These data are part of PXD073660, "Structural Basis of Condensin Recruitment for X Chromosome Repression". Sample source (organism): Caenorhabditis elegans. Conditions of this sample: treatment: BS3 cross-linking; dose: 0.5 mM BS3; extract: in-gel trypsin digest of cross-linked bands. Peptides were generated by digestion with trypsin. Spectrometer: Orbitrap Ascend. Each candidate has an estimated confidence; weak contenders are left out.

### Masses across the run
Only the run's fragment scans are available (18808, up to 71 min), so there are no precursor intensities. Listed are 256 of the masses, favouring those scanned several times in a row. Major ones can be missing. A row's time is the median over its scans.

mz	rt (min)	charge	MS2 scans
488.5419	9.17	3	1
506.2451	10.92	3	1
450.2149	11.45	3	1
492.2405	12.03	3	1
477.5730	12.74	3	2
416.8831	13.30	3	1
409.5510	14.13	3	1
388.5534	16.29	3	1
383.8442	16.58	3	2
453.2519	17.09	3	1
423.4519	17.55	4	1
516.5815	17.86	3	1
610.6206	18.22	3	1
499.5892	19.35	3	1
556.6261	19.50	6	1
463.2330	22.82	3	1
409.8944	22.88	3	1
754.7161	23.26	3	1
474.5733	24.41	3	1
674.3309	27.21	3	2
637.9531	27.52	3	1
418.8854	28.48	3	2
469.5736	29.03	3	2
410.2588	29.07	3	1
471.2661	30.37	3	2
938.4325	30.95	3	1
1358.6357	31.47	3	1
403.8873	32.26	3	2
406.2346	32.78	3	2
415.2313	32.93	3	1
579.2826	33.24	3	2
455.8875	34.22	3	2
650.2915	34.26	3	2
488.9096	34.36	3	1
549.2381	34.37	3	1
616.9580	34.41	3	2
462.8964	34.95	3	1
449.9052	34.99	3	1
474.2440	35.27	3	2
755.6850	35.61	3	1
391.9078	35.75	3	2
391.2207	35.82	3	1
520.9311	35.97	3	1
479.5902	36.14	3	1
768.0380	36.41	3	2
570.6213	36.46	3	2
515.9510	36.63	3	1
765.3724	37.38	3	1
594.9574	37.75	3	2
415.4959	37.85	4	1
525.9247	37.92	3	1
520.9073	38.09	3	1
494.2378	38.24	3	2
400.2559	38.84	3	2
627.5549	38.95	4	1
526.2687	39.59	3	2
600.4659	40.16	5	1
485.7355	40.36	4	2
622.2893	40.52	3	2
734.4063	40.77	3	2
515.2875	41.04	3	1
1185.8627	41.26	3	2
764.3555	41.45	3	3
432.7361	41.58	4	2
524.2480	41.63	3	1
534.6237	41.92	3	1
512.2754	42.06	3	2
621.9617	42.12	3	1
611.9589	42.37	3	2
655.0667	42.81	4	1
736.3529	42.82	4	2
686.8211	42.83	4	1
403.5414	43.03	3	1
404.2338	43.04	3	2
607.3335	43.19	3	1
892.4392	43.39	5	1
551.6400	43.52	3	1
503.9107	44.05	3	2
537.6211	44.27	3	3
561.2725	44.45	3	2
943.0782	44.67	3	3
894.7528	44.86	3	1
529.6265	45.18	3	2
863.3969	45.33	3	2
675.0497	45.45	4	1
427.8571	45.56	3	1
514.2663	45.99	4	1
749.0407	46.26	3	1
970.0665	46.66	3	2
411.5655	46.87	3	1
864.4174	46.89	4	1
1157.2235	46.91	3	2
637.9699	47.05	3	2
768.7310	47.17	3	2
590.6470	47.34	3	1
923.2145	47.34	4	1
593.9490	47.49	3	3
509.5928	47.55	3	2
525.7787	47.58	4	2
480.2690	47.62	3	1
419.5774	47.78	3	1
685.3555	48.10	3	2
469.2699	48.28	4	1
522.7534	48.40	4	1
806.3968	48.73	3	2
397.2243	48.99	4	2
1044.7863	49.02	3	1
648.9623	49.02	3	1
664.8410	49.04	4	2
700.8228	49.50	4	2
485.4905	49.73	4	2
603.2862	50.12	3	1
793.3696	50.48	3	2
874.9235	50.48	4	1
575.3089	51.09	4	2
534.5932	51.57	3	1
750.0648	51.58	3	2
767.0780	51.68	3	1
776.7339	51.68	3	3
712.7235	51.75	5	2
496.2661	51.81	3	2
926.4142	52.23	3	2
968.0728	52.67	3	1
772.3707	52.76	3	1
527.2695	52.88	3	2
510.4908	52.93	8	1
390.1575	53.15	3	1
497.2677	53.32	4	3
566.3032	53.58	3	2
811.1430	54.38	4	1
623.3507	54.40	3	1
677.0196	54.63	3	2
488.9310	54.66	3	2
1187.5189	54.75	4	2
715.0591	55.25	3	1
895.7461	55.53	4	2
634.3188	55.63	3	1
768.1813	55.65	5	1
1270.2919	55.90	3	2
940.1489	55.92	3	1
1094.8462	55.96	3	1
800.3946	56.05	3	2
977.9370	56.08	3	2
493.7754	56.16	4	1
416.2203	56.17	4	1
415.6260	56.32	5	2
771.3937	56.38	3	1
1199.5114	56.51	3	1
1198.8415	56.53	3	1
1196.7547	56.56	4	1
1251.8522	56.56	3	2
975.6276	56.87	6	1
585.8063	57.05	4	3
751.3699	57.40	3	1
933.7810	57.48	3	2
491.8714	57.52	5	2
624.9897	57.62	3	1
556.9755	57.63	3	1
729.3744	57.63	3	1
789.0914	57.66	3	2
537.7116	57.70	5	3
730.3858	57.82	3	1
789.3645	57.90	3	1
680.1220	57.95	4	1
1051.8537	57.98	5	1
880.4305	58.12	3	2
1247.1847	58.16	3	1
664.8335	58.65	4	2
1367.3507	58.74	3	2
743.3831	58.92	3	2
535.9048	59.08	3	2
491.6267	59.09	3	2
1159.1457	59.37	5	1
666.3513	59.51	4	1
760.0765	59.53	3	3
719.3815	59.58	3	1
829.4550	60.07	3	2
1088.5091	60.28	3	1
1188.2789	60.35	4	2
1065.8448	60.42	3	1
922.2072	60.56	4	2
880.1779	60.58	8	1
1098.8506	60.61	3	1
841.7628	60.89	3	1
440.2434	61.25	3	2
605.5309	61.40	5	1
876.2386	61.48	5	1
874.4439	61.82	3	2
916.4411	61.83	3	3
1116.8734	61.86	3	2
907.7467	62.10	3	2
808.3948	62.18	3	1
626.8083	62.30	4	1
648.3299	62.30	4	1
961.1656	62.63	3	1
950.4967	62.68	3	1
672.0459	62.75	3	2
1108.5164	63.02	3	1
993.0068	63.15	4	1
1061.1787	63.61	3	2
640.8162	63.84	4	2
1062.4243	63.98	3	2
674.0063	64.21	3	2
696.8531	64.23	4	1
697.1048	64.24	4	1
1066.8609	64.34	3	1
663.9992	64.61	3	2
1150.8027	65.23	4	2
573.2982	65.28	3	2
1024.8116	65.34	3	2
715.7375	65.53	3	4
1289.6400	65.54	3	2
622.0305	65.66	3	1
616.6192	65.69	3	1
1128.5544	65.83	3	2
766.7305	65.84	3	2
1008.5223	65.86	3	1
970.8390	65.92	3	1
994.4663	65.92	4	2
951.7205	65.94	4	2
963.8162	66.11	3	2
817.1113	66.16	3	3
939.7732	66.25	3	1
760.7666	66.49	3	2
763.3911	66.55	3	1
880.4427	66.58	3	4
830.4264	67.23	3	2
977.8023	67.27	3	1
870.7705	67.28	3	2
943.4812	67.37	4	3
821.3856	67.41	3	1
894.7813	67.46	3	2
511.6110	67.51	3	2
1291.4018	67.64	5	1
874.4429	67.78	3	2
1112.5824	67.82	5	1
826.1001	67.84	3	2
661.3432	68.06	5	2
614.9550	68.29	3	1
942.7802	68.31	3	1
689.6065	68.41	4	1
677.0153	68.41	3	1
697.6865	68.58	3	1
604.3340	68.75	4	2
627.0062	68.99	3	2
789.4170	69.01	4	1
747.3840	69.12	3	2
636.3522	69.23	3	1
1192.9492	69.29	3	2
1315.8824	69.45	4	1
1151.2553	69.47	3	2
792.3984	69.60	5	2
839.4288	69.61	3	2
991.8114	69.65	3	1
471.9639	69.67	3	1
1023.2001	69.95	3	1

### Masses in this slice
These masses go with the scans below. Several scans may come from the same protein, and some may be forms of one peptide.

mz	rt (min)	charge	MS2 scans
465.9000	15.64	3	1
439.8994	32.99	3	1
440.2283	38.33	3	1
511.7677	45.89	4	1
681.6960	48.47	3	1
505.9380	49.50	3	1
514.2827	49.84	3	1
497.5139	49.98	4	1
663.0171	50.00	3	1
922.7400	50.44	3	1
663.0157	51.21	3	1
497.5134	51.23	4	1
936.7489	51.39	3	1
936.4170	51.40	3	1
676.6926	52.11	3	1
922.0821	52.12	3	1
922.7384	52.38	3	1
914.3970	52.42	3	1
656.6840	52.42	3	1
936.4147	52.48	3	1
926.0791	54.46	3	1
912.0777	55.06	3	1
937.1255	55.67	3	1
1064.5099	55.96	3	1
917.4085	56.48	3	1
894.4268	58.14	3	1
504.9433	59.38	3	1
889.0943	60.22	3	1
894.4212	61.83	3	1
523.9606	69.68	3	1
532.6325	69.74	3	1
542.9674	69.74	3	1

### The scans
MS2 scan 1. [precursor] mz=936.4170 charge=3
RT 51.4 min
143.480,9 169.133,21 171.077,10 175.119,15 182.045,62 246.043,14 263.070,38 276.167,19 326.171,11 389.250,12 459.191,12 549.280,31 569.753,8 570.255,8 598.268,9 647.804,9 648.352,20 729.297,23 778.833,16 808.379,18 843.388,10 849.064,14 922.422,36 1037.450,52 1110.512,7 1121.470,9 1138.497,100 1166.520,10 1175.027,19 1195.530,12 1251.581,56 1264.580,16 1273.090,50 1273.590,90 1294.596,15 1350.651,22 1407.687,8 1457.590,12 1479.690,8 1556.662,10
Best match: DM[Oxidation]PVENYDK[Carbamidomethyl]YEVLTDNC[Carbamidomethyl]VC[Carbamidomethyl]ITR (0.45) or DM[Oxidation]PVENYD[Carbamidomethyl]KYEVLTDNC[Carbamidomethyl]VC[Carbamidomethyl]ITR (0.20) or something else (0.35)
Too few site-determining ions to place the modification firmly.
Protein: Chromosome condensation protein dpy-27 (dpy-27, P48996), if the peptide is right
Matched peaks, assuming the first: y1 (175.119) | y2 (276.167) | y3 (389.250) | y4 (549.280) | y5 (648.352) | y6 (808.379) | y7 (922.422) | y8 (1037.450) | y9 (1138.497) | y9++ (569.753) | y10 (1251.581) | y11 (1350.651) | y12 (1479.690) | y17++ (1110.512) | y18++ (1175.027) | y20++ (1273.090) | y20+++ (849.064) | b2 (263.070) | b4 (459.191) | b11 (1457.590) | b11++ (729.297) | b12 (1556.662) | b12++ (778.833) | y9-NH3 (1121.470) | y18-NH3++ (1166.520) | y20-NH3++ (1264.580) | int. PVE (326.171) | y9++ isotope (570.255) | y20++ isotope (1273.590)

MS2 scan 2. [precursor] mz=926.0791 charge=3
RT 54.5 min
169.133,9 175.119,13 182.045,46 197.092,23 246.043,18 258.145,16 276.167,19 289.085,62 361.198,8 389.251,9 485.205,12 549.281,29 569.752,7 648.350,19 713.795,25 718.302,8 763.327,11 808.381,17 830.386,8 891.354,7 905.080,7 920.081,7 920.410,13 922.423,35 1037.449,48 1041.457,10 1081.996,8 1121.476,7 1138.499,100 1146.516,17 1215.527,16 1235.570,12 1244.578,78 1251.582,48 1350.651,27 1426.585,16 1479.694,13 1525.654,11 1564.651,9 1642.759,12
Best match: [Acetyl]-DMPVENYDKYEVLTDNC[Carbamidomethyl]VC[Carbamidomethyl]ITR (0.80) or something else (0.20)
Protein: Chromosome condensation protein dpy-27 (dpy-27, P48996), if the peptide is right
Matched peaks: y1 (175.119) | y2 (276.167) | y3 (389.251) | y4 (549.281) | y5 (648.350) | y6 (808.381) | y7 (922.423) | y8 (1037.449) | y9 (1138.499) | y9++ (569.752) | y10 (1251.582) | y11 (1350.651) | y12 (1479.694) | y13 (1642.759) | y17++ (1081.996) | y18++ (1146.516) | y20++ (1244.578) | b2 (289.085) | b4 (485.205) | b7 (891.354) | b11 (1426.585) | b11++ (713.795) | b12 (1525.654) | b12++ (763.327) | y9-NH3 (1121.476) | y20-H2O++ (1235.570) | precursor-H2O+++ (920.081) | precursor-NH3+++ (920.410) | int. PVENYD (718.302)

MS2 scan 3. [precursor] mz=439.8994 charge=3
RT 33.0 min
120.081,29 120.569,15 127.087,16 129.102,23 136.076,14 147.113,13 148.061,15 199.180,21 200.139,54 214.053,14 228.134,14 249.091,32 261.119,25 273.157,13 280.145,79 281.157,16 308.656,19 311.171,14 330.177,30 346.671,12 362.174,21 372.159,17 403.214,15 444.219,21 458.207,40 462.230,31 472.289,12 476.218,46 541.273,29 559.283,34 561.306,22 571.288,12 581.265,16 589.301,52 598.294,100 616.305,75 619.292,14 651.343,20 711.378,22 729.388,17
Best match: NLTM[Oxidation]ILGPNGSGK (0.99)
Protein: Chromosome condensation protein dpy-27 (dpy-27, P48996)
Matched peaks: y1 (147.113) | y5 (462.230) | y6 (559.283) | y6++ (280.145) | y7 (616.305) | y7++ (308.656) | y8 (729.388) | b2 (228.134) | b4 (476.218) | b5 (589.301) | y1-H2O (129.102) | y3-H2O (273.157) | y4-H2O (330.177) | y5-H2O (444.219) | y6-H2O (541.273) | y7-H2O (598.294) | y8-H2O (711.378) | b3-H2O (311.171) | b4-H2O (458.207) | b5-H2O (571.288) | a2 (200.139) | a5 (561.306) | int. TM[Oxidation] (249.091) | int. LTM[Oxidation] (362.174)

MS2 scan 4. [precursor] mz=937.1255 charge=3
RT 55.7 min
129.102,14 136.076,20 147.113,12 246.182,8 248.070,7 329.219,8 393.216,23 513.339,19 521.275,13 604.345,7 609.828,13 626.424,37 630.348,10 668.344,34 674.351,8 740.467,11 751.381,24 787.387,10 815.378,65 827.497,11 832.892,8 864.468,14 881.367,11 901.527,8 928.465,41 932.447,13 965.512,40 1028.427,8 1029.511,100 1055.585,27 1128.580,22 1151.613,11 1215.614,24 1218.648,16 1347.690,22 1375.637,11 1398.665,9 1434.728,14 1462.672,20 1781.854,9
Best match: KLSALINSGGNYESC[Carbamidomethyl]SVTIM[Oxidation]FQM[Oxidation]VK (0.99)
Protein: Chromosome condensation protein dpy-27 (dpy-27, P48996)
Matched peaks: y1 (147.113) | y2 (246.182) | y3 (393.216) | y4 (521.275) | y5 (668.344) | y6 (815.378) | y7 (928.465) | y8 (1029.511) | y9 (1128.580) | y10 (1215.614) | y11 (1375.637) | y12 (1462.672) | b3 (329.219) | b5 (513.339) | b6 (626.424) | b7 (740.467) | b8 (827.497) | b11 (1055.585) | b12 (1218.648) | b12++ (609.828) | b13 (1347.690) | b13++ (674.351) | b14 (1434.728) | y1-H2O (129.102) | y5-CH4SO (604.345) | y6-CH4SO (751.381) | y7-CH4SO (864.468) | y8-CH4SO (965.512) | y10-CH4SO (1151.613) | b18-H2O++ (932.447) | int. SC[Carbamidomethyl] (248.070) | imm Y (136.076)

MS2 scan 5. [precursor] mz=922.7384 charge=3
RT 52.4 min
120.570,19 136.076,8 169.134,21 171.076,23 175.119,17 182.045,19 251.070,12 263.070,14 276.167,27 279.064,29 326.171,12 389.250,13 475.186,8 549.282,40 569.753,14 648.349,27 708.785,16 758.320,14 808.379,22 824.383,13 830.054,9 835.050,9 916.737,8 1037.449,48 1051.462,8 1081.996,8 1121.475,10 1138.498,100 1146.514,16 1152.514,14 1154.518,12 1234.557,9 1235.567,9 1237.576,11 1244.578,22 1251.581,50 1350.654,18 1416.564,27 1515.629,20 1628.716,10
Best match: DM[Dioxidation]PVENYDKYEVLTDNC[Carbamidomethyl]VC[Carbamidomethyl]ITR (0.85) or something else (0.15)
Protein: Chromosome condensation protein dpy-27 (dpy-27, P48996)
Matched peaks: y1 (175.119) | y2 (276.167) | y3 (389.250) | y4 (549.282) | y5 (648.349) | y6 (808.379) | y8 (1037.449) | y9 (1138.498) | y9++ (569.753) | y10 (1251.581) | y11 (1350.654) | y17++ (1081.996) | y18++ (1146.514) | y20++ (1244.578) | y20+++ (830.054) | b2 (279.064) | b4 (475.186) | b11 (1416.564) | b11++ (708.785) | b12 (1515.629) | b12++ (758.320) | b13 (1628.716) | y9-NH3 (1121.475) | y10-NH3 (1234.557) | y20-H2O++ (1235.567) | a2 (251.070) | precursor-H2O+++ (916.737) | int. PVE (326.171) | imm Y (136.076)

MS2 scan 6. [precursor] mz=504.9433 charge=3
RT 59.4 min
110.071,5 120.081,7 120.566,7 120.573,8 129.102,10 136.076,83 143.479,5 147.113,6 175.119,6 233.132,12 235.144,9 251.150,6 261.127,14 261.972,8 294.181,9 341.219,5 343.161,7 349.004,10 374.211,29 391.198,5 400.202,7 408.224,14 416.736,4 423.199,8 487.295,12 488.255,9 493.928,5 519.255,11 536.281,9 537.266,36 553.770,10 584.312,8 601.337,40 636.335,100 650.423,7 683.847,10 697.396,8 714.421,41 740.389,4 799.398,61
Best match: M[Oxidation]IILNIYVENFK (0.99)
Protein: Chromosome condensation protein dpy-27 (dpy-27, P48996)
Matched peaks: y1 (147.113) | y2 (294.181) | y3 (408.224) | y4 (537.266) | y5 (636.335) | y6 (799.398) | y6++ (400.202) | b2 (261.127) | b3 (374.211) | b4 (487.295) | b5 (601.337) | b6 (714.421) | y1-H2O (129.102) | y3-NH3 (391.198) | y4-H2O (519.255) | b5-NH3 (584.312) | b6-CH4SO (650.423) | b6-NH3 (697.396) | a2 (233.132) | int. ILN (341.219) | int. VEN (343.161) | imm F (120.081) | imm Y (136.076)

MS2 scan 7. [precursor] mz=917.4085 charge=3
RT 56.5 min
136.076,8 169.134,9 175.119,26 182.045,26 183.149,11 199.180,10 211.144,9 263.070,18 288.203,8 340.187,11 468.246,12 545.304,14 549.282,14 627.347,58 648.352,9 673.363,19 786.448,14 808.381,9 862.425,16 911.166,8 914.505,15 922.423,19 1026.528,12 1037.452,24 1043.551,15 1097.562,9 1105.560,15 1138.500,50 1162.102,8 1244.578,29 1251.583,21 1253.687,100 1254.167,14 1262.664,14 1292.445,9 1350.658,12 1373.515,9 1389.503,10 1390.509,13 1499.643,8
Compared with scan 5, this peptide measures about 15.99 Da lighter. Shared peaks include scan 5's y4, y5, y6, y8, y9, y10, y11 and y20++. Moved by the same mass: scan 5's b2 to 263.070, b12 to 1499.643.
Best match: DM[Oxidation]PVENYDKYEVLTDNC[Carbamidomethyl]VC[Carbamidomethyl]ITR (0.90)
Protein: Chromosome condensation protein dpy-27 (dpy-27, P48996)
Matched peaks: y1 (175.119) | y4 (549.282) | y5 (648.352) | y6 (808.381) | y7 (922.423) | y8 (1037.452) | y9 (1138.500) | y10 (1251.583) | y11 (1350.658) | y20++ (1244.578) | b2 (263.070) | b12 (1499.643) | imm Y (136.076)

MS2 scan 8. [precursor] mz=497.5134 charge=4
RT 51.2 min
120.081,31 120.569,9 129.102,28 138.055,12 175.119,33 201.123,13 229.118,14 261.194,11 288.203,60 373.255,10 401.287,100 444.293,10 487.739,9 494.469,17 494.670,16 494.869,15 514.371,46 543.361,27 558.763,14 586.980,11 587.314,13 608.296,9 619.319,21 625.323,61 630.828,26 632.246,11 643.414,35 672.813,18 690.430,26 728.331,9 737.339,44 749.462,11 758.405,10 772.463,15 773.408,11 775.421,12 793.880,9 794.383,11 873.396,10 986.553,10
Best match: IDDKDASQKDVQ[Deamidated]ELLLR (0.99)
Protein: Chromosome condensation protein dpy-27 (dpy-27, P48996)
Matched peaks: y1 (175.119) | y2 (288.203) | y3 (401.287) | y4 (514.371) | y5 (643.414) | y6 (772.463) | y8 (986.553) | y13++ (758.405) | y15+++ (586.980) | y16+++ (625.323) | b2 (229.118) | b8 (873.396) | b10++ (558.763) | b11++ (608.296) | b12++ (672.813) | b13++ (737.339) | b14++ (793.880) | b13-H2O++ (728.331) | a2 (201.123) | y15+++ isotope (587.314) | b14++ isotope (794.383)

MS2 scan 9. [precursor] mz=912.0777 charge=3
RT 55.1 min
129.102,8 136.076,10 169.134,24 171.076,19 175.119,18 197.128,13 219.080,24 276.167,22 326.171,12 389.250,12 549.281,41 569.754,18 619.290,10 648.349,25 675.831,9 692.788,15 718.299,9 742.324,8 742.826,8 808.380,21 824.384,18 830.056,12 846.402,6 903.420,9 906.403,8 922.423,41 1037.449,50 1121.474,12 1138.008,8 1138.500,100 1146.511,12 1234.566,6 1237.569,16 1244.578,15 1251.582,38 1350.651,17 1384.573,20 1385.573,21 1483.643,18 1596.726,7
Relative to scan 7, this peptide measures about 15.99 Da lighter. The peaks in common include scan 7's y5, y6, y7, y8, y9, y10, y11 and y20++. Moved by the same mass: that scan's b12 to 1483.643.
Best match: DMPVENYDKYEVLTDNC[Carbamidomethyl]VC[Carbamidomethyl]ITR (0.99)
Protein: Chromosome condensation protein dpy-27 (dpy-27, P48996)
Matched peaks: y1 (175.119) | y2 (276.167) | y3 (389.250) | y4 (549.281) | y5 (648.349) | y6 (808.380) | y7 (922.423) | y8 (1037.449) | y9 (1138.500) | y9++ (569.754) | y10 (1251.582) | y11 (1350.651) | y11++ (675.831) | y18++ (1146.511) | y20++ (1244.578) | y20+++ (830.056) | b11 (1384.573) | b11++ (692.788) | b12 (1483.643) | b12++ (742.324) | b13 (1596.726) | y9-NH3 (1121.474) | y10-NH3 (1234.566) | y18-NH3++ (1138.008) | a2 (219.080) | precursor-NH3+++ (906.403) | int. PV-CO (169.134) | int. PV (197.128) | int. PVE (326.171) | int. PVENYD (718.299) | imm Y (136.076) | b12++ isotope (742.826) | b11 isotope (1385.573)

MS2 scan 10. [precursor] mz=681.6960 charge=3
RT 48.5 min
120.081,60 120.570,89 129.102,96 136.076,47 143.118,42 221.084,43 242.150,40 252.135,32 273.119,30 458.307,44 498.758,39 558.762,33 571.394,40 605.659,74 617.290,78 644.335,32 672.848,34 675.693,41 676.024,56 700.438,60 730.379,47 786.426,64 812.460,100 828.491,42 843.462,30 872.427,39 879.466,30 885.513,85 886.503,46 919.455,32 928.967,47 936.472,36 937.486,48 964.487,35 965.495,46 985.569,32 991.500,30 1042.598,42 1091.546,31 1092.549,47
Best match: not identified

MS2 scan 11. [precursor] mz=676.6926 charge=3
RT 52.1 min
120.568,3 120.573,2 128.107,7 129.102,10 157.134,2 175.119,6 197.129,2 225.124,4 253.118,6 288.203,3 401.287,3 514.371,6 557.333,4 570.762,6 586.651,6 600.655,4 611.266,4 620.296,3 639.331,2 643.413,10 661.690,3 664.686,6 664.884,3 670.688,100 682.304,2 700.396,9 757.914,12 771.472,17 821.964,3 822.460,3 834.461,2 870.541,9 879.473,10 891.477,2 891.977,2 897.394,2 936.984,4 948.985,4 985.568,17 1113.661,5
Relative to scan 8, this peptide measures about 41.03 Da heavier. Recurring here: scan 8's y1, y2, y3, y4 and y5.
Best match: [Acetyl]-IDDKDASQKDVQELLLR (0.90)
Protein: Chromosome condensation protein dpy-27 (dpy-27, P48996)
Matched peaks: y1 (175.119) | y2 (288.203) | y3 (401.287) | y4 (514.371) | y5 (643.413) | y6 (771.472) | y7 (870.541) | y8 (985.568) | y9 (1113.661) | y9++ (557.333) | y11++ (664.884) | y12++ (700.396) | y13++ (757.914) | y14++ (821.964) | y15++ (879.473) | y15+++ (586.651) | y16++ (936.984) | b2-H2O (253.118) | b5-H2O (611.266) | b6-H2O (682.304) | b8-H2O (897.394) | b10-H2O++ (570.762) | b11-H2O++ (620.296) | a1 (128.107) | precursor-H2O+++ (670.688) | y14++ isotope (822.460)

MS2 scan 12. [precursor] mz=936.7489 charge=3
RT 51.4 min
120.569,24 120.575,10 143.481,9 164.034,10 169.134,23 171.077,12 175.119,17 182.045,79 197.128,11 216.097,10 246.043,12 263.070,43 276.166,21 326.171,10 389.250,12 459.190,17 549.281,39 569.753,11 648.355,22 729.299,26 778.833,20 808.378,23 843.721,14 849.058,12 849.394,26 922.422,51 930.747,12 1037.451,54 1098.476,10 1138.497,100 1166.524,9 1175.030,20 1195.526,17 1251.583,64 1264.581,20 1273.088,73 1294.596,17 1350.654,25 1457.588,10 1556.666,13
Best match: DM[Oxidation]PVENYDK[Carboxymethyl]YEVLTDNC[Carbamidomethyl]VC[Carbamidomethyl]ITR (0.35) or something else (0.65)
Protein: Chromosome condensation protein dpy-27 (dpy-27, P48996), if the peptide is right
Matched peaks: y1 (175.119) | y2 (276.166) | y3 (389.250) | y4 (549.281) | y5 (648.355) | y6 (808.378) | y7 (922.422) | y8 (1037.451) | y9 (1138.497) | y9++ (569.753) | y10 (1251.583) | y11 (1350.654) | y20+++ (849.394) | b2 (263.070) | b4 (459.190) | y18-H2O++ (1166.524) | y20-H2O++ (1264.581) | precursor-H2O+++ (930.747) | int. PV-CO (169.134) | int. PV (197.128) | int. PVE (326.171)

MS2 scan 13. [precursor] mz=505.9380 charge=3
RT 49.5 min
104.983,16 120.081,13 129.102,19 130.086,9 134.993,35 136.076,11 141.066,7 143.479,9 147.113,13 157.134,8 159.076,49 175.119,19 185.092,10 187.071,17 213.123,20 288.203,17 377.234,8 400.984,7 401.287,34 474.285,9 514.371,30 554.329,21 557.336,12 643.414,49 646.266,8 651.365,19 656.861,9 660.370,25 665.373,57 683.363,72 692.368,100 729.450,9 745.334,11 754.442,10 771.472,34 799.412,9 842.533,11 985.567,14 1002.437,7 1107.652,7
Compared with scan 8, the neutral mass is about 471.23 Da lighter. Shared peaks include scan 8's y1, y2, y3, y4 and y5.
Best match: DASQ[Deamidated]KDVQELLLR (0.98)
Protein: Chromosome condensation protein dpy-27 (dpy-27, P48996)
Matched peaks: y1 (175.119) | y2 (288.203) | y3 (401.287) | y4 (514.371) | y5 (643.414) | y6 (771.472) | y8 (985.567) | y9++ (557.336) | y11++ (665.373) | b2 (187.071) | b6 (646.266) | b7 (745.334) | b9 (1002.437) | y6-NH3 (754.442) | y6-H2O++ (377.234) | y11-NH3++ (656.861) | a2 (159.076)

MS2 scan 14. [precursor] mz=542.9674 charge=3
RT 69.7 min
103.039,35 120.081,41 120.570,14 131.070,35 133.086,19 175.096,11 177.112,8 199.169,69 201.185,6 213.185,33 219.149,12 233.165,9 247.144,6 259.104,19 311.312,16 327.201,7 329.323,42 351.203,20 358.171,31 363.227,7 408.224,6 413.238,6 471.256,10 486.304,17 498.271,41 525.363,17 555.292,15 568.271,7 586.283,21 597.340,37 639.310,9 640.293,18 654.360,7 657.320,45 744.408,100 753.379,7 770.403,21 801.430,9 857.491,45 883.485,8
Best match: [Carbamidomethyl]-SNVIDALLFVFGFK (0.65) or something else (0.35)
Protein: Chromosome condensation protein dpy-27 (dpy-27, P48996), if the peptide is right
Matched peaks: y3 (351.203) | y4 (498.271) | y5 (597.340) | y6 (744.408) | y7 (857.491) | b2 (259.104) | b3 (358.171) | b4 (471.256) | b5 (586.283) | b6 (657.320) | b7 (770.403) | b8 (883.485) | b5-H2O (568.271) | b6-H2O (639.310) | b6-NH3 (640.293) | b7-NH3 (753.379) | int. FV-CO (219.149) | int. FV (247.144) | int. NVI (327.201) | int. IDAL (413.238) | imm F (120.081)

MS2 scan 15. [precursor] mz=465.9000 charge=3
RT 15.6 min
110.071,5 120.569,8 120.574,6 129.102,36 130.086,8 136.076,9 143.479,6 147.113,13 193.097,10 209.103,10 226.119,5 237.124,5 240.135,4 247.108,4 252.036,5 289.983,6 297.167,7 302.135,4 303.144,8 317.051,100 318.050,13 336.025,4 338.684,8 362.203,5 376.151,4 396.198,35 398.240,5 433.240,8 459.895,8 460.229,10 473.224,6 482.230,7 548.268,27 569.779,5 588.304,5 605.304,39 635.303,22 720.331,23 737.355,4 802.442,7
Best match: [Carbamidomethyl]-YRIDDKDASQK (0.70) or YRID[Carbamidomethyl]DKDASQK (0.10) or something else (0.20)
Too few site-determining ions to place the modification firmly.
Protein: Chromosome condensation protein dpy-27 (dpy-27, P48996), if the peptide is right
Matched peaks, assuming the first: y1 (147.113) | y3 (362.203) | y4 (433.240) | y5 (548.268) | y6++ (338.684) | y7++ (396.198) | y10++ (588.304) | b4 (605.304) | b5 (720.331) | b7++ (482.230) | y1-H2O (129.102) | y1-NH3 (130.086) | b7-H2O++ (473.224) | a1 (193.097) | precursor-H2O+++ (459.895) | precursor-NH3+++ (460.229) | imm Y (136.076)

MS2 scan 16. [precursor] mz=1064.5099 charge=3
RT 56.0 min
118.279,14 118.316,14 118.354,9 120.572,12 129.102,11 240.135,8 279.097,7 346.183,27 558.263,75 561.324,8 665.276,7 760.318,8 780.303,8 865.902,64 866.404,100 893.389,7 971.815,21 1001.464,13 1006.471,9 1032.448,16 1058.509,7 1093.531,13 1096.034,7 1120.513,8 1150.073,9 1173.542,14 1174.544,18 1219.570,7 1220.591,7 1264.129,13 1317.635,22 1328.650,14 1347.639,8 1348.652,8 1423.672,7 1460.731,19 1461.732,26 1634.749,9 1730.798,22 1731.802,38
Best match: no confident match

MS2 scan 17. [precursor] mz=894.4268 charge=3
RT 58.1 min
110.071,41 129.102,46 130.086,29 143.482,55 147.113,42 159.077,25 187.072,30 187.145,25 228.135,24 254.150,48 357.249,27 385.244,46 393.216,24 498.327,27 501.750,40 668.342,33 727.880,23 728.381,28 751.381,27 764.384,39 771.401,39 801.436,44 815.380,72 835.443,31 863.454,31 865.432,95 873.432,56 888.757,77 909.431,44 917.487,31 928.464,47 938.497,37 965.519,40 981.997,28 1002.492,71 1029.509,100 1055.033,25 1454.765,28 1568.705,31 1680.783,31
Relative to scan 4, the neutral mass is about 128.10 Da lighter. Shared peaks include that scan's y1, y3, y5, y6, y7 and y8. Moved by the same mass: that scan's b5 to 385.244 (b4 here), b6 to 498.327 (b5 here).
Best match: LSALINSGGNYESC[Carbamidomethyl]SVTIM[Oxidation]FQM[Oxidation]VK (0.90)
Protein: Chromosome condensation protein dpy-27 (dpy-27, P48996)
Matched peaks: y1 (147.113) | y3 (393.216) | y5 (668.342) | y6 (815.380) | y7 (928.464) | y8 (1029.509) | b4 (385.244) | b5 (498.327) | y1-H2O (129.102) | y1-NH3 (130.086) | y6-CH4SO (751.381) | b3-H2O (254.150) | a4 (357.249) | precursor-NH3+++ (888.757)

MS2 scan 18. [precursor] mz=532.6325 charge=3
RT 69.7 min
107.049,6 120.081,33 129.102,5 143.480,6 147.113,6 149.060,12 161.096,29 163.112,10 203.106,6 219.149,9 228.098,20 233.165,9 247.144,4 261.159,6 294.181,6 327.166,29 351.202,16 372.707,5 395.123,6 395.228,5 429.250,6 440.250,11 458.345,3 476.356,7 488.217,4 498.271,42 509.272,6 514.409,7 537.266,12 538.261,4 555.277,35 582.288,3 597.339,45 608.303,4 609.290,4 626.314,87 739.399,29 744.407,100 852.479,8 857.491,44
Best match: [Delta:H(2)C(2)]-SNVIDALLFVFGFK (0.85) or something else (0.15)
Protein: Chromosome condensation protein dpy-27 (dpy-27, P48996)
Matched peaks: y1 (147.113) | y2 (294.181) | y3 (351.202) | y4 (498.271) | y5 (597.339) | y6 (744.407) | y6++ (372.707) | y7 (857.491) | y7++ (429.250) | b2 (228.098) | b3 (327.166) | b4 (440.250) | b5 (555.277) | b6 (626.314) | b7 (739.399) | b8 (852.479) | y1-H2O (129.102) | b5-H2O (537.266) | b6-H2O (608.303) | b6-NH3 (609.290) | int. FV-CO (219.149) | int. LF-CO (233.165) | int. FV (247.144) | int. LF (261.159) | imm F (120.081)

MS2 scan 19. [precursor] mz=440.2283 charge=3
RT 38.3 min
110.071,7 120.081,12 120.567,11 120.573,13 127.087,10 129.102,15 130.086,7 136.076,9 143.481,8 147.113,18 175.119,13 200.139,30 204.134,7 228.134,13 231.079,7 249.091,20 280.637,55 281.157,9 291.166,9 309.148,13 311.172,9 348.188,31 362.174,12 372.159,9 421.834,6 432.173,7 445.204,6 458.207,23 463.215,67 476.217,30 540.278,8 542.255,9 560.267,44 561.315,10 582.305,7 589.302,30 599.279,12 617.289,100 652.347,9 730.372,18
Relative to scan 3, this peptide measures about 0.99 Da heavier. Shared peaks include that scan's b2, b4, b5 and y1. Moved by the same mass, divided by the ion's charge: that scan's y5 to 463.215, y6 to 560.267, y6++ to 280.637, y7 to 617.289, y7++ to 309.148.
Best match: NLTM[Oxidation]ILGPN[Deamidated]GSGK (0.98)
Protein: Chromosome condensation protein dpy-27 (dpy-27, P48996)
Matched peaks: y1 (147.113) | y2 (204.134) | y3 (291.166) | y4 (348.188) | y5 (463.215) | y6 (560.267) | y6++ (280.637) | y7 (617.289) | y7++ (309.148) | y8 (730.372) | b2 (228.134) | b4 (476.217) | b5 (589.302) | y1-H2O (129.102) | y1-NH3 (130.086) | y5-H2O (445.204) | y6-H2O (542.255) | y7-H2O (599.279) | b3-H2O (311.172) | b4-H2O (458.207) | a2 (200.139) | int. TM[Oxidation]-H2O (231.079) | int. TM[Oxidation] (249.091) | int. LTM[Oxidation] (362.174)

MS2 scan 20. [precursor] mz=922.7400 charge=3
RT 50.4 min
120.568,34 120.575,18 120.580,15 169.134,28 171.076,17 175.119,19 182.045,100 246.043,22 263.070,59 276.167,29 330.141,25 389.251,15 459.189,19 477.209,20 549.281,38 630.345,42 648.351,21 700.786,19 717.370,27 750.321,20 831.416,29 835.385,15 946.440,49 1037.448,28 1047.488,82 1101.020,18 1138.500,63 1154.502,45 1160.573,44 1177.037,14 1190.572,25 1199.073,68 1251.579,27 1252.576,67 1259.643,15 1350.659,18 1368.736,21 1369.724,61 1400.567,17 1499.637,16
Best match: not identified

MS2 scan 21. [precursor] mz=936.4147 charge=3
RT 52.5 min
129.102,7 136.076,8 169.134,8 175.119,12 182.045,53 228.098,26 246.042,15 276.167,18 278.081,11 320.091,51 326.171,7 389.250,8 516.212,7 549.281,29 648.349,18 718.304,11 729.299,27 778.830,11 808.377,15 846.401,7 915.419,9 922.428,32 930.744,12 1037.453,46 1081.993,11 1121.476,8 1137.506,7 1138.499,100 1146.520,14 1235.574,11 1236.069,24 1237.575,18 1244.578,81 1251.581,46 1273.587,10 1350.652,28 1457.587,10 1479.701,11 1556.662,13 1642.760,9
Relative to scan 7, the neutral mass is about 57.02 Da heavier. Shared peaks include that scan's y5, y6, y7, y8, y9, y10, y11 and y20++. Moved by the same mass: that scan's b2 to 320.091, b12 to 1556.662.
Best match: [Carbamidomethyl]-DM[Oxidation]PVENYDKYEVLTDNC[Carbamidomethyl]VC[Carbamidomethyl]ITR (0.55) or D[Carbamidomethyl]M[Oxidation]PVENYDKYEVLTDNC[Carbamidomethyl]VC[Carbamidomethyl]ITR (0.35)
Too few site-determining ions to place the modification firmly.
Protein: Chromosome condensation protein dpy-27 (dpy-27, P48996)
Matched peaks, assuming the first: y1 (175.119) | y2 (276.167) | y3 (389.250) | y4 (549.281) | y5 (648.349) | y6 (808.377) | y7 (922.428) | y8 (1037.453) | y9 (1138.499) | y10 (1251.581) | y11 (1350.652) | y12 (1479.701) | y13 (1642.760) | y17++ (1081.993) | y18++ (1146.520) | y20++ (1244.578) | b2 (320.091) | b4 (516.212) | b11 (1457.587) | b11++ (729.299) | b12 (1556.662) | b12++ (778.830) | y9-NH3 (1121.476) | y18-H2O++ (1137.506) | y20-H2O++ (1235.574) | y20-NH3++ (1236.069) | precursor-NH3+++ (930.744) | int. PVE (326.171) | int. PVENYD (718.304) | imm Y (136.076)

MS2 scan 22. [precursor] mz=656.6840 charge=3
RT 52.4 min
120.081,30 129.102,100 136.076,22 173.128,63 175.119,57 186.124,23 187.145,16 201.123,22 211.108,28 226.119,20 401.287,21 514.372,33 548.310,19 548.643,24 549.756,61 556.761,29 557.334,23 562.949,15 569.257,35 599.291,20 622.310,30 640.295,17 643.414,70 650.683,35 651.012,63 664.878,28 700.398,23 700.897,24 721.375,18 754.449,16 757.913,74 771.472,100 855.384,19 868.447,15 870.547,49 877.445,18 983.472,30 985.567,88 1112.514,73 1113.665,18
Compared with scan 8, the neutral mass is about 18.99 Da lighter. The peaks in common include that scan's y1, y3, y4 and y5.
Best match: ID[Dehydrated]DKDASQKDVQELLLR (0.80) or IDD[Dehydrated]KDASQKDVQELLLR (0.05) or something else (0.15)
Too few site-determining ions to place the modification firmly.
Protein: Chromosome condensation protein dpy-27 (dpy-27, P48996)
Matched peaks, assuming the first: y1 (175.119) | y3 (401.287) | y4 (514.372) | y5 (643.414) | y6 (771.472) | y7 (870.547) | y8 (985.567) | y9 (1113.665) | y9++ (557.334) | y11++ (664.878) | y12++ (700.398) | y13++ (757.913) | y14+++ (548.310) | b2 (211.108) | b5 (569.257) | b6 (640.295) | b8 (855.384) | b9 (983.472) | b10++ (549.756) | b11++ (599.291) | y6-NH3 (754.449) | precursor-H2O+++ (650.683) | precursor-NH3+++ (651.012) | y14+++ isotope (548.643) | y12++ isotope (700.897)

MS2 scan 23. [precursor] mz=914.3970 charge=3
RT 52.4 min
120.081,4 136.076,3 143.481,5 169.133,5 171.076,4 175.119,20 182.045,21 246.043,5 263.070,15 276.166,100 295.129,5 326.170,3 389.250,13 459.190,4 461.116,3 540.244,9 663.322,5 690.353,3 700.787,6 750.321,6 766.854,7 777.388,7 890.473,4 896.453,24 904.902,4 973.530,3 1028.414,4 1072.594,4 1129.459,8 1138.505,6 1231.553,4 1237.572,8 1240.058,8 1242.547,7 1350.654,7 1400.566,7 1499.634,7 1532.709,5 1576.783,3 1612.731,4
Best match: DM[Oxidation]PVENYDKYEVLTDNC[Carbamidomethyl]VC[Trioxidation]ITR (0.40) or something else (0.60)
Protein: Chromosome condensation protein dpy-27 (dpy-27, P48996), if the peptide is right
Matched peaks: y1 (175.119) | y2 (276.166) | y3 (389.250) | y4 (540.244) | y8 (1028.414) | y9 (1129.459) | y10 (1242.547) | y20++ (1240.058) | b2 (263.070) | b4 (459.190) | b11 (1400.566) | b11++ (700.787) | b12 (1499.634) | b12++ (750.321) | b13 (1612.731) | y20-NH3++ (1231.553) | int. PVE (326.170) | imm Y (136.076)

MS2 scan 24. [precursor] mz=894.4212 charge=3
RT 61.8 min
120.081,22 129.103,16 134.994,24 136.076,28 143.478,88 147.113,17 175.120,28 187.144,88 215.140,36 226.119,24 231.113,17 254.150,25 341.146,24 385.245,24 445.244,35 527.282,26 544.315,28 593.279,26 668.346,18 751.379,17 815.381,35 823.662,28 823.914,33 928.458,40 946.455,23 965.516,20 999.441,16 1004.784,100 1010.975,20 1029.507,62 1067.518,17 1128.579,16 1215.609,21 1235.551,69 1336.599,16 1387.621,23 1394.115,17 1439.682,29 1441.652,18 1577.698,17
Best match: LSALINSGGNYESC[Carbamidomethyl]SVTIM[Dioxidation]FQMVK (0.25) or LSALINSGGNYESC[Carbamidomethyl]SVTIMFQM[Dioxidation]VK (0.15) or something else (0.60)
Too few site-determining ions to place the modification firmly.
Protein: Chromosome condensation protein dpy-27 (dpy-27, P48996), if the peptide is right
Matched peaks, assuming the first: y1 (147.113) | y6 (815.381) | y7 (928.458) | y8 (1029.507) | y9 (1128.579) | y10 (1215.609) | b4 (385.245) | y1-H2O (129.103) | b3-H2O (254.150) | imm F (120.081) | imm Y (136.076)

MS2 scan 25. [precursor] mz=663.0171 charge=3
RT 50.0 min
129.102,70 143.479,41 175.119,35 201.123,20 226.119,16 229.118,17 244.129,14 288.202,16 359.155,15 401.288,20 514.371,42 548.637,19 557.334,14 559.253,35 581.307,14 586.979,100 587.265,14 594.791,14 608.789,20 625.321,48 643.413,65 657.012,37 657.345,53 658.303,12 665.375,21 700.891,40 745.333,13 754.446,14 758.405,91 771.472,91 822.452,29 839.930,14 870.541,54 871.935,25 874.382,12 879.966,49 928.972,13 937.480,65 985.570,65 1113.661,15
The same neutral mass as scan 8, in a different charge state. A modification may sit on another residue here, which would move the fragments between the two sites. The peaks in common include scan 8's y1, y2, y3, y4, y5, y13++, y15+++ and y16+++.
Best match: IDDKDASQ[Deamidated]KDVQELLLR (0.99)
Protein: Chromosome condensation protein dpy-27 (dpy-27, P48996)
Matched peaks: y1 (175.119) | y2 (288.202) | y3 (401.288) | y4 (514.371) | y5 (643.413) | y6 (771.472) | y7 (870.541) | y8 (985.570) | y9 (1113.661) | y9++ (557.334) | y11++ (665.375) | y12++ (700.891) | y13++ (758.405) | y14++ (822.452) | y14+++ (548.637) | y15++ (879.966) | y15+++ (586.979) | y16++ (937.480) | y16+++ (625.321) | b2 (229.118) | b5 (587.265) | b6 (658.303) | b7 (745.333) | b8 (874.382) | b10++ (559.253) | b11++ (608.789) | y6-NH3 (754.446) | y16-NH3++ (928.972) | a2 (201.123) | precursor-H2O+++ (657.012) | precursor-NH3+++ (657.345) | int. DK (244.129) | int. DDK (359.155)

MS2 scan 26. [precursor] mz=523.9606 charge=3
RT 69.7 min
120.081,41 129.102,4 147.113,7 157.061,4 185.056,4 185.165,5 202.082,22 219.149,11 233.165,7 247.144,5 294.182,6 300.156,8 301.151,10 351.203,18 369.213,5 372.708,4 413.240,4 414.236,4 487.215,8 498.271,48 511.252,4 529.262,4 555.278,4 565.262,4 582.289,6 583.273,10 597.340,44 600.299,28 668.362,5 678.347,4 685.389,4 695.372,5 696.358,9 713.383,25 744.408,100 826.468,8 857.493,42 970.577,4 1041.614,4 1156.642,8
Compared with scan 18, this peptide measures about 26.02 Da lighter. The peaks in common include that scan's y1, y2, y3, y4, y5, y6, y6++ and y7. Shifted by that mass: that scan's b2 to 202.082, b3 to 301.151, b4 to 414.236, b5 to 529.262, b6 to 600.299.
Best match: SNVIDALLFVFGFK (0.99)
Protein: Chromosome condensation protein dpy-27 (dpy-27, P48996)
Matched peaks: y1 (147.113) | y2 (294.182) | y3 (351.203) | y4 (498.271) | y5 (597.340) | y6 (744.408) | y6++ (372.708) | y7 (857.493) | y8 (970.577) | y9 (1041.614) | y10 (1156.642) | b2 (202.082) | b3 (301.151) | b4 (414.236) | b5 (529.262) | b6 (600.299) | b7 (713.383) | b8 (826.468) | y1-H2O (129.102) | b2-NH3 (185.056) | b5-H2O (511.252) | b6-H2O (582.289) | b6-NH3 (583.273) | b7-H2O (695.372) | b7-NH3 (696.358) | a7 (685.389) | int. FV-CO (219.149) | int. FV (247.144) | int. IDA (300.156) | int. IDAL (413.240) | imm F (120.081)

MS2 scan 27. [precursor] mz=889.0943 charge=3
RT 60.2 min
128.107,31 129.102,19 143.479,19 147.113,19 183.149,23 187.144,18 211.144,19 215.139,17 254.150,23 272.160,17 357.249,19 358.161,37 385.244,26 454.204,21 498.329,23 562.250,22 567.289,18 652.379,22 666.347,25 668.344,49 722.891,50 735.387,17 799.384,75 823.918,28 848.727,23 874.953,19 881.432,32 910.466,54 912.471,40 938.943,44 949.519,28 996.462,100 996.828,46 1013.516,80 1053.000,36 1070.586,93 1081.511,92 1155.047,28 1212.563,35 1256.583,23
Relative to scan 17, the neutral mass is about 16.00 Da lighter. Shared peaks include scan 17's b4, b5, y1 and y5. Shifted by that mass: scan 17's y6 to 799.384, y7 to 912.471, y8 to 1013.516.
Best match: LSALINSGGNYESC[Carbamidomethyl]SVTIMFQM[Oxidation]VK (0.90)
Protein: Chromosome condensation protein dpy-27 (dpy-27, P48996)
Matched peaks: y1 (147.113) | y5 (668.344) | y6 (799.384) | y7 (912.471) | y8 (1013.516) | b3 (272.160) | b4 (385.244) | b5 (498.329) | y1-H2O (129.102) | y6-CH4SO (735.387) | y8-CH4SO (949.519) | b3-H2O (254.150) | b10-NH3 (910.466) | a4 (357.249)

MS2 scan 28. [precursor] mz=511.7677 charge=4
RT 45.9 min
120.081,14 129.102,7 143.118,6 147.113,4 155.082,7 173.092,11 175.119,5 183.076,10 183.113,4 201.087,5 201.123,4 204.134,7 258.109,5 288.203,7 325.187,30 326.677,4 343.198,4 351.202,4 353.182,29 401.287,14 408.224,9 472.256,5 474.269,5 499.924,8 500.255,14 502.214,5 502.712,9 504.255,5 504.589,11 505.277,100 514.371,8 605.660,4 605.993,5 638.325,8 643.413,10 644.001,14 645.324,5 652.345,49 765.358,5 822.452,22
Best match: IDDKDASQK[Carboxymethyl]DVQELLLR (0.20) or IDDK[Carboxymethyl]DASQKDVQELLLR (0.15) or something else (0.65)
Too few site-determining ions to place the modification firmly.
Protein: Chromosome condensation protein dpy-27 (dpy-27, P48996), if the peptide is right
Matched peaks, assuming the first: y1 (175.119) | y2 (288.203) | y3 (401.287) | y4 (514.371) | y5 (643.413) | a2 (201.123)

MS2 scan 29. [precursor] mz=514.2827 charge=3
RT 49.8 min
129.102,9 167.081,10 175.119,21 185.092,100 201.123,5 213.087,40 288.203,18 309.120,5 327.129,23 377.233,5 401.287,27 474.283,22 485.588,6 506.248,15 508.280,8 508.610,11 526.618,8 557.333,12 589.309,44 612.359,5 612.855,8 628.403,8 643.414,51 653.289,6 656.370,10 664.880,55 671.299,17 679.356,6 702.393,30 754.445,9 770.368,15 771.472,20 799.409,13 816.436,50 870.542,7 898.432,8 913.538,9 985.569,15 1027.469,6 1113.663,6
Relative to scan 13, the neutral mass is about 25.03 Da heavier. Shared peaks include that scan's y1, y2, y3, y5, y6, y8 and y9++. Shifted by that mass: scan 13's b6 to 671.299, b7 to 770.368, b9 to 1027.469.
Best match: [Delta:H(2)C(2)]-DASQKDVQELLLR (0.80) or something else (0.20)
Protein: Chromosome condensation protein dpy-27 (dpy-27, P48996), if the peptide is right
Matched peaks: y1 (175.119) | y2 (288.203) | y3 (401.287) | y5 (643.414) | y6 (771.472) | y7 (870.542) | y8 (985.569) | y9 (1113.663) | y9++ (557.333) | y11++ (664.880) | b2 (213.087) | b6 (671.299) | b7 (770.368) | b8 (898.432) | b9 (1027.469) | y6-NH3 (754.445) | y6-H2O++ (377.233) | y10-H2O++ (612.359) | y10-NH3++ (612.855) | y11-NH3++ (656.370) | b6-H2O (653.289) | a2 (185.092) | precursor-H2O+++ (508.280) | precursor-NH3+++ (508.610)

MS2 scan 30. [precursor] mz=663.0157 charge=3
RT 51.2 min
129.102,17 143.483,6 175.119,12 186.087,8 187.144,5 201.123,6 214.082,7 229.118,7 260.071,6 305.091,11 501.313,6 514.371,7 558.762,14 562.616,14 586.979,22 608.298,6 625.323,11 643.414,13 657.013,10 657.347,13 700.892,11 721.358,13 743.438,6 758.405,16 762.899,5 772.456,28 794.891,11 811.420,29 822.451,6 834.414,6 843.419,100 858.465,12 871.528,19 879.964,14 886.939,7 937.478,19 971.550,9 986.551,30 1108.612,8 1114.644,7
The same neutral mass as scan 8, at another charge and at about the same time. Shared peaks include that scan's y1, y4, y5, y6, y8, y13++, y15+++ and y16+++.
Best match: IDDKDASQKDVQ[Deamidated]ELLLR (0.99)
Protein: Chromosome condensation protein dpy-27 (dpy-27, P48996)
Matched peaks: y1 (175.119) | y4 (514.371) | y5 (643.414) | y6 (772.456) | y7 (871.528) | y8 (986.551) | y9 (1114.644) | y12++ (700.892) | y13++ (758.405) | y14++ (822.451) | y15++ (879.964) | y15+++ (586.979) | y16++ (937.478) | y16+++ (625.323) | b2 (229.118) | b10++ (558.762) | b11++ (608.298) | a2 (201.123) | precursor-H2O+++ (657.013) | precursor-NH3+++ (657.347)

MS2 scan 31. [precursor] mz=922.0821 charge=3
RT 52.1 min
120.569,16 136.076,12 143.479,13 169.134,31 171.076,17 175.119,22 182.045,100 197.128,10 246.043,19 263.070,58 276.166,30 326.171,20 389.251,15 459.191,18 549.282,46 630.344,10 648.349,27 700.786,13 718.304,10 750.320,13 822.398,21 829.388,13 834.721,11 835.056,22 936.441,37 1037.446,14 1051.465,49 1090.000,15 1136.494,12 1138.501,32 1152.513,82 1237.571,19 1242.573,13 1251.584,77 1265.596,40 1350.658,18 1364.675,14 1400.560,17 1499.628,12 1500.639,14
Relative to scan 7, the neutral mass is about 14.02 Da heavier. Recurring here: that scan's b2, b12, y1, y4 and y5. Shifted by that mass: scan 7's y6 to 822.398, y7 to 936.441, y8 to 1051.465, y9 to 1152.513, y10 to 1265.596.
Best match: DM[Oxidation]PVENYDKYEVLTDNC[Propionamide]VC[Carbamidomethyl]ITR (0.90)
Protein: Chromosome condensation protein dpy-27 (dpy-27, P48996)
Matched peaks: y1 (175.119) | y2 (276.166) | y3 (389.251) | y4 (549.282) | y5 (648.349) | y6 (822.398) | y7 (936.441) | y8 (1051.465) | y9 (1152.513) | y10 (1265.596) | y11 (1364.675) | y20++ (1251.584) | y20+++ (834.721) | b2 (263.070) | b4 (459.191) | b11 (1400.560) | b11++ (700.786) | b12 (1499.628) | b12++ (750.320) | y5-H2O (630.344) | y20-H2O++ (1242.573) | int. PV-CO (169.134) | int. PV (197.128) | int. PVE (326.171) | int. PVENYD (718.304) | imm Y (136.076) | y20+++ isotope (835.056) | b12 isotope (1500.639)

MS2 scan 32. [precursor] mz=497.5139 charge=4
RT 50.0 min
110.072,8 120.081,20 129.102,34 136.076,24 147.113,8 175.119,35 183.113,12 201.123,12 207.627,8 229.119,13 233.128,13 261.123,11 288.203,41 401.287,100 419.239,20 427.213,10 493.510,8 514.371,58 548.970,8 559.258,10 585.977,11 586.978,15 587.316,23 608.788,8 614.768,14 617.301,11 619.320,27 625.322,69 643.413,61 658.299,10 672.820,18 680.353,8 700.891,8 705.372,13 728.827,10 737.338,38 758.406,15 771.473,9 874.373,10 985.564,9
Same neutral mass as scan 30, in a different charge state. A modification may sit on another residue here, which would move the fragments between the two sites. Recurring here: scan 30's b2, y1, y4, y5, y12++, y13++, y15+++ and y16+++.
Best match: IDDKDASQ[Deamidated]KDVQELLLR (0.95)
Protein: Chromosome condensation protein dpy-27 (dpy-27, P48996)
Matched peaks: y1 (175.119) | y2 (288.203) | y3 (401.287) | y4 (514.371) | y5 (643.413) | y6 (771.473) | y8 (985.564) | y12++ (700.891) | y13++ (758.406) | y15+++ (586.978) | y16+++ (625.322) | b2 (229.119) | b6 (658.299) | b8 (874.373) | b10++ (559.258) | b11++ (608.788) | b12++ (672.820) | b13++ (737.338) | b13-NH3++ (728.827) | a2 (201.123) | y15+++ isotope (587.316)

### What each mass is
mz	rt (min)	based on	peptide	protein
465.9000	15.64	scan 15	[Carbamidomethyl]-YRIDDKDASQK (uncertain)	dpy-27, if the peptide is right
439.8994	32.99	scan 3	NLTM[Oxidation]ILGPNGSGK	dpy-27
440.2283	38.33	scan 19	NLTM[Oxidation]ILGPN[Deamidated]GSGK	dpy-27
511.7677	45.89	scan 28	IDDKDASQK[Carboxymethyl]DVQELLLR (only a guess)	dpy-27, if the peptide is right
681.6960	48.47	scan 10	unassigned	-
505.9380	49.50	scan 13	DASQ[Deamidated]KDVQELLLR	dpy-27
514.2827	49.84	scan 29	[Delta:H(2)C(2)]-DASQKDVQELLLR (uncertain)	dpy-27, if the peptide is right
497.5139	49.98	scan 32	IDDKDASQ[Deamidated]KDVQELLLR	dpy-27
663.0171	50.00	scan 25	IDDKDASQ[Deamidated]KDVQELLLR	dpy-27
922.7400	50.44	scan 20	unassigned	-
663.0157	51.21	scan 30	IDDKDASQKDVQ[Deamidated]ELLLR	dpy-27
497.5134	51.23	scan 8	IDDKDASQKDVQ[Deamidated]ELLLR	dpy-27
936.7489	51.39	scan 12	DM[Oxidation]PVENYDK[Carboxymethyl]YEVLTDNC[Carbamidomethyl]VC[Carbamidomethyl]ITR (only a guess)	dpy-27, if the peptide is right
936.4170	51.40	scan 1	DM[Oxidation]PVENYDK[Carbamidomethyl]YEVLTDNC[Carbamidomethyl]VC[Carbamidomethyl]ITR (only a guess)	dpy-27, if the peptide is right
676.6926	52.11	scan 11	[Acetyl]-IDDKDASQKDVQELLLR	dpy-27
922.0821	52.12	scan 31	DM[Oxidation]PVENYDKYEVLTDNC[Propionamide]VC[Carbamidomethyl]ITR	dpy-27
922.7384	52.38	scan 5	DM[Dioxidation]PVENYDKYEVLTDNC[Carbamidomethyl]VC[Carbamidomethyl]ITR	dpy-27
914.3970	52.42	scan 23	DM[Oxidation]PVENYDKYEVLTDNC[Carbamidomethyl]VC[Trioxidation]ITR (only a guess)	dpy-27, if the peptide is right
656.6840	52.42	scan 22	ID[Dehydrated]DKDASQKDVQELLLR (site uncertain)	dpy-27
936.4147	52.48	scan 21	[Carbamidomethyl]-DM[Oxidation]PVENYDKYEVLTDNC[Carbamidomethyl]VC[Carbamidomethyl]ITR (site uncertain)	dpy-27
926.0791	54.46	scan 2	[Acetyl]-DMPVENYDKYEVLTDNC[Carbamidomethyl]VC[Carbamidomethyl]ITR (uncertain)	dpy-27, if the peptide is right
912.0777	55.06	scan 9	DMPVENYDKYEVLTDNC[Carbamidomethyl]VC[Carbamidomethyl]ITR	dpy-27
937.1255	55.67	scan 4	KLSALINSGGNYESC[Carbamidomethyl]SVTIM[Oxidation]FQM[Oxidation]VK	dpy-27
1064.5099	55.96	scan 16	unassigned	-
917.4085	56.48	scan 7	DM[Oxidation]PVENYDKYEVLTDNC[Carbamidomethyl]VC[Carbamidomethyl]ITR	dpy-27
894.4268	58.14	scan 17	LSALINSGGNYESC[Carbamidomethyl]SVTIM[Oxidation]FQM[Oxidation]VK	dpy-27
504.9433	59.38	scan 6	M[Oxidation]IILNIYVENFK	dpy-27
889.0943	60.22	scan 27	LSALINSGGNYESC[Carbamidomethyl]SVTIMFQM[Oxidation]VK	dpy-27
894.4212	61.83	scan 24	LSALINSGGNYESC[Carbamidomethyl]SVTIM[Dioxidation]FQMVK (only a guess)	dpy-27, if the peptide is right
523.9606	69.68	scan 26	SNVIDALLFVFGFK	dpy-27
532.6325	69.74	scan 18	[Delta:H(2)C(2)]-SNVIDALLFVFGFK	dpy-27
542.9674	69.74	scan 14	[Carbamidomethyl]-SNVIDALLFVFGFK (uncertain)	dpy-27, if the peptide is right

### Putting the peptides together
- Scans 3, 4, 5, 6, 7, 8, 9, 11, 13, 17, 18, 19, 21, 22, 25, 26, 27, 30, 31 and 32: 8 peptides of Chromosome condensation protein dpy-27 (dpy-27, P48996). These scans cover residues 91-102, 116-142, 150-196 and 208-224 of its 1469 residues. Scans 1, 2, 12, 14, 15, 23, 24, 28 and 29 may belong here too.